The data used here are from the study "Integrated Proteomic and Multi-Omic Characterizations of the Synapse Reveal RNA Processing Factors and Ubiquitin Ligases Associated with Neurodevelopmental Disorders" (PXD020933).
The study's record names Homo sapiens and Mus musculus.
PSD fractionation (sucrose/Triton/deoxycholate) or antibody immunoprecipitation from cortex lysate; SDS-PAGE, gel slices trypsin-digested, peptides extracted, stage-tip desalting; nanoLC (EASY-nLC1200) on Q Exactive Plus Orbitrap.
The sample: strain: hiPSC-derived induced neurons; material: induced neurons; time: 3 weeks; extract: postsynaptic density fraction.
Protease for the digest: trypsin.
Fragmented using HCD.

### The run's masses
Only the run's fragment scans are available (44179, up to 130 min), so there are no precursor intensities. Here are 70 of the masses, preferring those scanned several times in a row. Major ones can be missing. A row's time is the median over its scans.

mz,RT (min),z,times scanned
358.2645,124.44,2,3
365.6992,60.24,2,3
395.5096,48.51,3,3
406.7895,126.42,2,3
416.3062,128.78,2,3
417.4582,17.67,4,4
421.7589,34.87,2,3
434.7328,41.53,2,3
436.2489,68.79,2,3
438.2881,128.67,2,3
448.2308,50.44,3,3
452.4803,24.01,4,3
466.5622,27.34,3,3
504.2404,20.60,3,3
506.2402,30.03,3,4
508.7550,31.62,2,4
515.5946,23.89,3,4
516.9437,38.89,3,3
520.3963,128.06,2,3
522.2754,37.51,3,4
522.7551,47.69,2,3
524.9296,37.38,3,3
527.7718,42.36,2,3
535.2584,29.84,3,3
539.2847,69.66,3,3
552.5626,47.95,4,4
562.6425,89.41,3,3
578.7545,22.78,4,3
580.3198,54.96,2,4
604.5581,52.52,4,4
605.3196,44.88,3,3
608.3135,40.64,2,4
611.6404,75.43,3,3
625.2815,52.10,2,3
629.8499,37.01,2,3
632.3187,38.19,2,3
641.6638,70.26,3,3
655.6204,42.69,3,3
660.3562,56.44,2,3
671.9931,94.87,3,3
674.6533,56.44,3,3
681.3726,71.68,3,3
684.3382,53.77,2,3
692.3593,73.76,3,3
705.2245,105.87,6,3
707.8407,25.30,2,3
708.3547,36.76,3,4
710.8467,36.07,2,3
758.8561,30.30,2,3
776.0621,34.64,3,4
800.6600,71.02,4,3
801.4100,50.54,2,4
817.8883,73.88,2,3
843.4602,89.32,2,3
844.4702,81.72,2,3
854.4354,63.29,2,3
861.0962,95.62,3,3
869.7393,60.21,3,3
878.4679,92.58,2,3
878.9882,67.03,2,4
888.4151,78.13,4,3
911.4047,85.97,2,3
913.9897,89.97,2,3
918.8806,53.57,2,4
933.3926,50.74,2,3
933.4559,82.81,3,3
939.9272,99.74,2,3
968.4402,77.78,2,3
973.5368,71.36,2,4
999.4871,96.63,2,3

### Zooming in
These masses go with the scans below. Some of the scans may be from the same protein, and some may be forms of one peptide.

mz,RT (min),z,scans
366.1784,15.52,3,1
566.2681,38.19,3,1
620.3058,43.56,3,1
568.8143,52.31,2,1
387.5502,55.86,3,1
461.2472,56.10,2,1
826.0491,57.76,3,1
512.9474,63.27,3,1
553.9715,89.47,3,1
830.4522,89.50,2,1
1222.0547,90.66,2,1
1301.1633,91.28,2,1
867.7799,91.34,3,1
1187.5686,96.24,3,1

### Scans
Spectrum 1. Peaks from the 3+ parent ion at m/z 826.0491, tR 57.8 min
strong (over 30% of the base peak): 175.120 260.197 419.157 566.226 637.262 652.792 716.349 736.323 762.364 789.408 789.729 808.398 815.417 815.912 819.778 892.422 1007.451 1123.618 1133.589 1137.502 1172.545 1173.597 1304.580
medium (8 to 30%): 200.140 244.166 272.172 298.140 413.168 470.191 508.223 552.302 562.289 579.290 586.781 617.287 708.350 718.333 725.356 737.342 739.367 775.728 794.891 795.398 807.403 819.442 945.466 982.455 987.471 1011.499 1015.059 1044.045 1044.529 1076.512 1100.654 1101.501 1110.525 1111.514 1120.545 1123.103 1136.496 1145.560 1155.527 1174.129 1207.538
Ranking:
- C(+57.02)PVM(+15.99)LVVGDNAPAEDGVVEC(+57.02)NSK | 90%
Source protein: Protein NDRG4 (NDRG4, Q9ULP0)
Assigned peaks: 298.140 is PAE internal | 413.168 is PAED internal | 470.191 is PAEDG internal | 508.223 is y4 | 617.287 is b5 | 637.262 is y5 | 652.792 is y12++ | 716.349 is b6 | 718.333 is y6-H2O | 736.323 is y6 | 815.417 is b7 | 892.422 is y8 | 987.471 is b9 | 1007.451 is y9 | 1101.501 is b10 | 1136.496 is y10 | 1137.502 is y10 13C | 1155.527 is b11-NH3 | 1172.545 is b11 | 1207.538 is y11 | 1304.580 is y12

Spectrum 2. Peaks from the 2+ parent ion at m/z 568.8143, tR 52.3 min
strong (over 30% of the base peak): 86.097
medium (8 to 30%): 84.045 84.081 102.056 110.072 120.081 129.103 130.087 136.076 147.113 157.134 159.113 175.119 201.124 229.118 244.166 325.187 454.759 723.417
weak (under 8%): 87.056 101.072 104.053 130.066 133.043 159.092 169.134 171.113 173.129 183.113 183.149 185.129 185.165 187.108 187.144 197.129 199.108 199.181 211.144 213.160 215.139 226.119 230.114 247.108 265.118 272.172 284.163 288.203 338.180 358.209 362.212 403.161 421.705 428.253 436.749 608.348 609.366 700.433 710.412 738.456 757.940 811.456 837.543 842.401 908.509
Ranking:
- LDPTTTTFLK | 99%
Source protein: Protein NDRG4 (NDRG4, Q9ULP0)
Assigned peaks: 84.081 is immonium K-NH3 | 86.097 is immonium L/I | 120.081 is immonium F | 129.103 is y1-H2O | 130.087 is y1-NH3 | 147.113 is y1 | 201.124 is a2 | 229.118 is b2 | 454.759 is y8++ | 609.366 is y5 | 710.412 is y6 | 811.456 is y7 | 908.509 is y8

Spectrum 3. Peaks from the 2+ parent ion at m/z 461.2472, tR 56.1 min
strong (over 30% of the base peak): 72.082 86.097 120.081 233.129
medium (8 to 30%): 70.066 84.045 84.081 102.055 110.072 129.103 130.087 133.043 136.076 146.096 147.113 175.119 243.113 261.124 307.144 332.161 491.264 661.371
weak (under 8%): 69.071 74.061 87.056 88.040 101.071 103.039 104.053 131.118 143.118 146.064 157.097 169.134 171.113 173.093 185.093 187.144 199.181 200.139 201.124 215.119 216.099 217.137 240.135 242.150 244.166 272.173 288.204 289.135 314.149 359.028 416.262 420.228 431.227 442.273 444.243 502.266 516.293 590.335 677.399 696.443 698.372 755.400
Ranking:
- (+26.02)-FSAVALC(+57.02)K | 85%
Source protein: Ubiquitin carboxyl-terminal hydrolase isozyme L1 (UCHL1, P09936)
Assigned peaks: 72.082 is immonium V | 84.081 is immonium K-NH3 | 86.097 is immonium L/I | 120.081 is immonium F | 129.103 is y1-H2O | 130.087 is y1-NH3 | 133.043 is immonium C(cam) | 143.118 is AV-CO internal | 146.096 is a1 | 147.113 is y1 | 171.113 is AV internal | 233.129 is a2 | 242.150 is AVA internal | 243.113 is b2-H2O | 261.124 is b2 | 289.135 is y2-H2O | 307.144 is y2 | 314.149 is b3-H2O | 332.161 is b3 | 420.228 is y3 | 431.227 is b4 | 491.264 is y4 | 502.266 is b5 | 590.335 is y5 | 661.371 is y6

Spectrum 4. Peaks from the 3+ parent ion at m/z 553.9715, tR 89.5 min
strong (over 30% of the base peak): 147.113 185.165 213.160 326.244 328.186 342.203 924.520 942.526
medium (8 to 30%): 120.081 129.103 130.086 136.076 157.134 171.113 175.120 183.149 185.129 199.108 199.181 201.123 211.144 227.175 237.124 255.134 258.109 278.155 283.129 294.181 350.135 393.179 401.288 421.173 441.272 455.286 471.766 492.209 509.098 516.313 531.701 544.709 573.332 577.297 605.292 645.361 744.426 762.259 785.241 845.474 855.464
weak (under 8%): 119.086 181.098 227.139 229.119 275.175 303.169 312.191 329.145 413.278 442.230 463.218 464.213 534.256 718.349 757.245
Ranking:
- IAAADYIPTVEDILR | 99%
Source protein: Guanine nucleotide-binding protein G(z) subunit alpha (GNAZ, P19086)
Assigned peaks: 136.076 is immonium Y | 157.134 is a2 | 175.120 is y1 | 185.129 is b2 | 258.109 is AAD internal | 294.181 is IPT-H2O internal | 312.191 is IPT internal | 329.145 is AAAD internal | 342.203 is DIL internal | 350.135 is ADY internal | 401.288 is y3 | 421.173 is AADY internal | 442.230 is b5 | 463.218 is ADYI internal | 471.766 is y8++ | 516.313 is y4 | 577.297 is a6 | 605.292 is b6 | 645.361 is y5 | 744.426 is y6 | 845.474 is y7 | 924.520 is y8-H2O | 942.526 is y8

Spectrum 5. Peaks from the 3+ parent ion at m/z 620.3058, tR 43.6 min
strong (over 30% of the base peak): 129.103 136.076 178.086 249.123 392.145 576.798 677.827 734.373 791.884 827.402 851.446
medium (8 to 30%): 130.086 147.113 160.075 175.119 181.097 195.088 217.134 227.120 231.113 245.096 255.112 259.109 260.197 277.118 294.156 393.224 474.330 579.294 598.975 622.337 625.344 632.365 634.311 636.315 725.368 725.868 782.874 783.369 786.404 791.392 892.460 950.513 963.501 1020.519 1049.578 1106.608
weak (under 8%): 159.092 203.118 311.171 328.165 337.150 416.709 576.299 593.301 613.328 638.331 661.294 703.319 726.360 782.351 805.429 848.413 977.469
Ranking:
- M(+15.99)PFPVNHGASSEDTLLK | 99%
Source protein: Ubiquitin carboxyl-terminal hydrolase isozyme L1 (UCHL1, P09936)
Assigned peaks: 129.103 is y1-H2O | 130.086 is y1-NH3 | 147.113 is y1 | 181.097 is b2-CH4SO | 245.096 is b2 | 260.197 is y2 | 328.165 is b3-CH4SO | 474.330 is y4 | 579.294 is y11++ | 598.975 is precursor-CH4SO+++ | 636.315 is y12++ | 638.331 is b6-CH4SO | 725.368 is y14-H2O++ | 725.868 is y14-NH3++ | 734.373 is y14++ | 805.429 is y7 | 892.460 is y8 | 963.501 is y9 | 1020.519 is y10

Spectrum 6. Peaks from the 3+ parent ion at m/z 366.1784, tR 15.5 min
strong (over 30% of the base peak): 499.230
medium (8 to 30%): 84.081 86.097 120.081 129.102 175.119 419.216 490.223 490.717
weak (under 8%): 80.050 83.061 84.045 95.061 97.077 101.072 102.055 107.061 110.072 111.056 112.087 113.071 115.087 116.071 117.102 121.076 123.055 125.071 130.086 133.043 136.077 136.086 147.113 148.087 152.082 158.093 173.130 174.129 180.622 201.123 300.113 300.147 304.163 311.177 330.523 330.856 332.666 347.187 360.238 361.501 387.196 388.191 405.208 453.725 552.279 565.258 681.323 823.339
Ranking:
- VC(+57.02)REFTER | 99%
Source protein: Ubiquitin carboxyl-terminal hydrolase isozyme L1 (UCHL1, P09936)
Assigned peaks: 84.045 is immonium E-H2O | 102.055 is immonium E | 112.087 is immonium R-NH3 | 120.081 is immonium F | 133.043 is immonium C(cam) | 158.093 is y1-NH3 | 175.119 is y1 | 304.163 is y2 | 387.196 is y3-H2O | 405.208 is y3 | 419.216 is y6++ | 490.223 is y7-H2O++ | 490.717 is y7-NH3++ | 499.230 is y7++ | 552.279 is y4 | 681.323 is y5

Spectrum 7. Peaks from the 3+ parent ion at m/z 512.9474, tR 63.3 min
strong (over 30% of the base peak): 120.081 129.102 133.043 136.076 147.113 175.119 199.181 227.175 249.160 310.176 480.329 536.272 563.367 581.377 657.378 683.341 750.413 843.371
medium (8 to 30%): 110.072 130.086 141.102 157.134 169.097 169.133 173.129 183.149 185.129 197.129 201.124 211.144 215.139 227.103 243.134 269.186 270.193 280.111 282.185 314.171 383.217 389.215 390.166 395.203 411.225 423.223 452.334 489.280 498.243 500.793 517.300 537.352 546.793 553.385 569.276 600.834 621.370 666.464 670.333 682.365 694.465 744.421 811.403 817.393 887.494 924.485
Ranking:
- RIPLTIC(+57.02)FPEYK | 99%
Source protein: Guanine nucleotide-binding protein G(z) subunit alpha (GNAZ, P19086)
Assigned peaks: 120.081 is immonium F | 129.102 is y1-H2O | 130.086 is y1-NH3 | 133.043 is immonium C(cam) | 136.076 is immonium Y | 147.113 is y1 | 175.119 is b3-H2O++ | 183.149 is IP-CO internal | 197.129 is LT-H2O internal | 211.144 is IP internal | 215.139 is LT internal | 227.103 is PE internal | 270.193 is b2 | 282.185 is b5-H2O++ | 310.176 is y2 | 390.166 is PEY internal | 452.334 is a4 | 480.329 is b4 | 536.272 is y4 | 553.385 is a5 | 563.367 is b5-H2O | 581.377 is b5 | 666.464 is a6 | 683.341 is y5 | 694.465 is b6 | 843.371 is y6

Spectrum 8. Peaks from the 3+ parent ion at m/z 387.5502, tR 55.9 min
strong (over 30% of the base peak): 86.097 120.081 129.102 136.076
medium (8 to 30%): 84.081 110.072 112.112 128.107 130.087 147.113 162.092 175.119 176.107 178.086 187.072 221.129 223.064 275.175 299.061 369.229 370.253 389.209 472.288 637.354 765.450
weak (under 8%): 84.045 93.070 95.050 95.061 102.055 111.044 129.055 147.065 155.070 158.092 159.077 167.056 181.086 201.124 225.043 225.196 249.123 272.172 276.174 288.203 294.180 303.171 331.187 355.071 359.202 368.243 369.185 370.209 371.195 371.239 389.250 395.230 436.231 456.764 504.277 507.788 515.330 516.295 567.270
Ranking:
- FTFKELTFK | 99%
Source protein: Guanine nucleotide-binding protein G(z) subunit alpha (GNAZ, P19086)
Assigned peaks: 84.045 is immonium E-H2O | 84.081 is immonium K-NH3 | 86.097 is immonium L/I | 102.055 is immonium E | 120.081 is immonium F | 129.102 is y1-H2O | 130.087 is y1-NH3 | 147.113 is y1 | 221.129 is a2 | 249.123 is b2 | 294.180 is y2 | 395.230 is y3 | 456.764 is y7++ | 637.354 is y5 | 765.450 is y6

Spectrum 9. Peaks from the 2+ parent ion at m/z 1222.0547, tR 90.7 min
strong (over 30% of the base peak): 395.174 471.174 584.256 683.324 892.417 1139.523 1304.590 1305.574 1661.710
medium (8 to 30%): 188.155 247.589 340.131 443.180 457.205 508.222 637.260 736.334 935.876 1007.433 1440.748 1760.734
Against scan 1, the neutral mass is about 33.03 Da lighter. Recurring here: scan 1's y4, y5, y6, y8, y9 and y12. Moved by the same mass: that scan's b5 to 584.256, b6 to 683.324, b11 to 1139.523.
Ranking:
- C(+39.99)PVMLVVGDNAPAEDGVVEC(+57.02)NSK | 70%
Source protein: Protein NDRG4 (NDRG4, Q9ULP0), if the peptide is right
Assigned peaks: 340.131 is b3 | 443.180 is a4 | 471.174 is b4 | 508.222 is y4 | 584.256 is b5 | 637.260 is y5 | 683.324 is b6 | 736.334 is y6 | 892.417 is y8 | 1007.433 is y9 | 1139.523 is b11 | 1304.590 is y12 | 1661.710 is y16

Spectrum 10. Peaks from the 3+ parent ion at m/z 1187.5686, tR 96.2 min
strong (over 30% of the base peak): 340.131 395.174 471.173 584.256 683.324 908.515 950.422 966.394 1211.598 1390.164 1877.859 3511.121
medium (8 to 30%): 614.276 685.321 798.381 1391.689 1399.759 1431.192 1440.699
Ranking:
- C(+39.99)PVMLVVGDNAPAEDGVVEC(+57.02)NSKLDPTTTTFLK | 40%
Source protein: Protein NDRG4 (NDRG4, Q9ULP0), if the peptide is right
Assigned peaks: 340.131 is b3 | 471.173 is b4 | 584.256 is b5 | 683.324 is b6 | 908.515 is y8 | 1211.598 is y22++ | 1390.164 is y26++ | 1431.192 is y27-NH3++

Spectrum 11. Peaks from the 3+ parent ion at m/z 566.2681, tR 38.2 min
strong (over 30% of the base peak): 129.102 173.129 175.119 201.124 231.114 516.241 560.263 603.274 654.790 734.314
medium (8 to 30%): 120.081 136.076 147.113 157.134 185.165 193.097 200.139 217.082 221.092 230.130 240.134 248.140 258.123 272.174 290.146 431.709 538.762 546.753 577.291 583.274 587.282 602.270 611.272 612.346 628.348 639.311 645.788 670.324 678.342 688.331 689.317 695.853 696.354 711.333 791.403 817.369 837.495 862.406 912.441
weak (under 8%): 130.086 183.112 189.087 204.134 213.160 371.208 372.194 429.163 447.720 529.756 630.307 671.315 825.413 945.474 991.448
Ranking:
- QFLSETEKMSPEDR | 99%
Source protein: Ubiquitin carboxyl-terminal hydrolase isozyme L1 (UCHL1, P09936)
Assigned peaks: 120.081 is immonium F | 173.129 is LS-CO internal | 175.119 is y1 | 183.112 is LS-H2O internal | 189.087 is SE-CO internal | 201.124 is LS internal | 217.082 is SE internal | 248.140 is a2 | 258.123 is b2-H2O | 290.146 is y2 | 371.208 is b3-H2O | 372.194 is b3-NH3 | 429.163 is SPED internal | 431.709 is y7++ | 516.241 is y4 | 538.762 is b9-H2O++ | 546.753 is y9++ | 560.263 is precursor-H2O+++ | 587.282 is b5-H2O | 602.270 is y10-H2O++ | 603.274 is y5 | 611.272 is y10++ | 645.788 is y11-H2O++ | 654.790 is y11++ | 688.331 is b6-H2O | 689.317 is b6-NH3 | 711.333 is y12++ | 734.314 is y6 | 817.369 is b7-H2O | 862.406 is y7 | 945.474 is b8-H2O | 991.448 is y8

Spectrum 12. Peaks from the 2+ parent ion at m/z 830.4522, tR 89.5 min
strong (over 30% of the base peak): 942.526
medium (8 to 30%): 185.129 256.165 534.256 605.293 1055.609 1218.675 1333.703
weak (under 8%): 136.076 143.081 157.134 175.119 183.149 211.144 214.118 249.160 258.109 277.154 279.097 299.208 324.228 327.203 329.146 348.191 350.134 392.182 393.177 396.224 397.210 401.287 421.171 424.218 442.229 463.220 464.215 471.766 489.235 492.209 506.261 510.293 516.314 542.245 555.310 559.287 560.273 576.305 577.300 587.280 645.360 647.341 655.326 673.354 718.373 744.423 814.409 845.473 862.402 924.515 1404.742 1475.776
The same neutral mass as scan 4, at another charge and at about the same time. The peaks in common include that scan's y1, y3, y4, y5, y6, y7, y8 and y8++.
Ranking:
- IAAADYIPTVEDILR | 99%
Source protein: Guanine nucleotide-binding protein G(z) subunit alpha (GNAZ, P19086)
Assigned peaks: 136.076 is immonium Y | 143.081 is AA internal | 157.134 is a2 | 175.119 is y1 | 183.149 is IP-CO internal | 185.129 is b2 | 211.144 is IP internal | 214.118 is AAA internal | 249.160 is YI-CO internal | 256.165 is b3 | 258.109 is AAD internal | 277.154 is YI internal | 279.097 is DY internal | 299.208 is a4 | 327.203 is b4 | 329.146 is AAAD internal | 350.134 is ADY internal | 392.182 is DYI internal | 401.287 is y3 | 421.171 is AADY internal | 424.218 is b5-H2O | 442.229 is b5 | 463.220 is ADYI internal | 471.766 is y8++ | 489.235 is DYIP internal | 516.314 is y4 | 542.245 is PTVED internal | 577.300 is a6 | 587.280 is b6-H2O | 605.293 is b6 | 645.360 is y5 | 655.326 is PTVEDI internal | 718.373 is b7 | 744.423 is y6 | 845.473 is y7 | 924.515 is y8-H2O | 942.526 is y8 | 1055.609 is y9 | 1218.675 is y10 | 1333.703 is y11 | 1404.742 is y12 | 1475.776 is y13

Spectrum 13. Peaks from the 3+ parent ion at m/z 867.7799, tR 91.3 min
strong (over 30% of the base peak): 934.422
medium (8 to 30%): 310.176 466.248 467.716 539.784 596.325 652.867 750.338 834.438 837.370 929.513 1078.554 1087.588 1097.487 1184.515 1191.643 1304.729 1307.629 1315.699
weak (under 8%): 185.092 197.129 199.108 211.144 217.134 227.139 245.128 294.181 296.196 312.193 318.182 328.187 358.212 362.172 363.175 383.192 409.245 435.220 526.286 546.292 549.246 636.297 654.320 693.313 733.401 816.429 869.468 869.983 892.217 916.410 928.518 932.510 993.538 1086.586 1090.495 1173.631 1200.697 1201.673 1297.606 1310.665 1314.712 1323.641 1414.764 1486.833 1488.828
Ranking:
- TPPSPGSPLPFLLLSYPSGGGGSSGSGK | 98%
Source protein: Isoform 2 of Protein RUFY3 (RUFY3, Q7L099-2)
Assigned peaks: 185.092 is PS internal | 199.108 is b2 | 211.144 is PL internal | 217.134 is PF-CO internal | 245.128 is PF internal | 358.212 is LPF internal | 383.192 is b4 | 435.220 is y5 | 467.716 is y12++ | 549.246 is y13++ | 636.297 is y8 | 693.313 is y9 | 750.338 is y10 | 816.429 is b9-H2O | 834.438 is b9 | 837.370 is y11 | 916.410 is y12-H2O | 934.422 is y12 | 1078.554 is b11 | 1097.487 is y13 | 1173.631 is b12-H2O | 1184.515 is y14 | 1191.643 is b12 | 1297.606 is y15 | 1304.729 is b13 | 1486.833 is b15-H2O

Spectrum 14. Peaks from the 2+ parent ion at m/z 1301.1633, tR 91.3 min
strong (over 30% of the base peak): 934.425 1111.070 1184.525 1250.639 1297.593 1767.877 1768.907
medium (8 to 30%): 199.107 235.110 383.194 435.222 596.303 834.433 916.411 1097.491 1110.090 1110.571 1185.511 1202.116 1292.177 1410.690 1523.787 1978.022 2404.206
The same neutral mass as scan 13, at another charge and at about the same time. The peaks in common include scan 13's b2, b4, b9, y5, y12, y13, y14 and y15.
Ranking:
- TPPSPGSPLPFLLLSYPSGGGGSSGSGK | 90%
Source protein: Isoform 2 of Protein RUFY3 (RUFY3, Q7L099-2)
Assigned peaks: 199.107 is b2 | 383.194 is b4 | 435.222 is y5 | 834.433 is b9 | 916.411 is y12-H2O | 934.425 is y12 | 1097.491 is y13 | 1110.090 is y24++ | 1184.525 is y14 | 1202.116 is y26++ | 1250.639 is y27++ | 1292.177 is precursor-H2O++ | 1297.593 is y15 | 1410.690 is y16 | 1523.787 is y17 | 1767.877 is y19 | 1978.022 is y21

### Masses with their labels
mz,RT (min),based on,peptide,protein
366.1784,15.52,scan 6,VC(+57.02)REFTER,UCHL1
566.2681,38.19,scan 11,QFLSETEKMSPEDR,UCHL1
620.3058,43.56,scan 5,M(+15.99)PFPVNHGASSEDTLLK,UCHL1
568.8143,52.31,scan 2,LDPTTTTFLK,NDRG4
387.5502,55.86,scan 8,FTFKELTFK,GNAZ
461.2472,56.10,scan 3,(+26.02)-FSAVALC(+57.02)K,UCHL1
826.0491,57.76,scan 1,C(+57.02)PVM(+15.99)LVVGDNAPAEDGVVEC(+57.02)NSK,NDRG4
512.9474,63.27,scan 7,RIPLTIC(+57.02)FPEYK,GNAZ
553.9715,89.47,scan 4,IAAADYIPTVEDILR,GNAZ
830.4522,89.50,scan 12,IAAADYIPTVEDILR,GNAZ
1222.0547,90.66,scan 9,C(+39.99)PVMLVVGDNAPAEDGVVEC(+57.02)NSK (uncertain),"NDRG4, if the peptide is right"
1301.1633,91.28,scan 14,TPPSPGSPLPFLLLSYPSGGGGSSGSGK,RUFY3
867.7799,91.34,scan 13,TPPSPGSPLPFLLLSYPSGGGGSSGSGK,RUFY3
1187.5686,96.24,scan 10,C(+39.99)PVMLVVGDNAPAEDGVVEC(+57.02)NSKLDPTTTTFLK (only a guess),"NDRG4, if the peptide is right"

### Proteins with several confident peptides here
- Scans 1 and 2: 2 peptides of Protein NDRG4 (NDRG4, Q9ULP0). These scans cover residues 227-259 of its 352 residues. Scans 9 and 10 may belong here too.
- Scans 3, 5, 6 and 11: 4 peptides of Ubiquitin carboxyl-terminal hydrolase isozyme L1 (UCHL1, P09936). These scans cover residues 116-129, 179-195, 200-207 and 214-221 of its 223 residues.
- Scans 4, 7, 8 and 12: 3 peptides of Guanine nucleotide-binding protein G(z) subunit alpha (GNAZ, P19086). These scans cover residues 163-177, 190-198 and 281-292 of its 355 residues.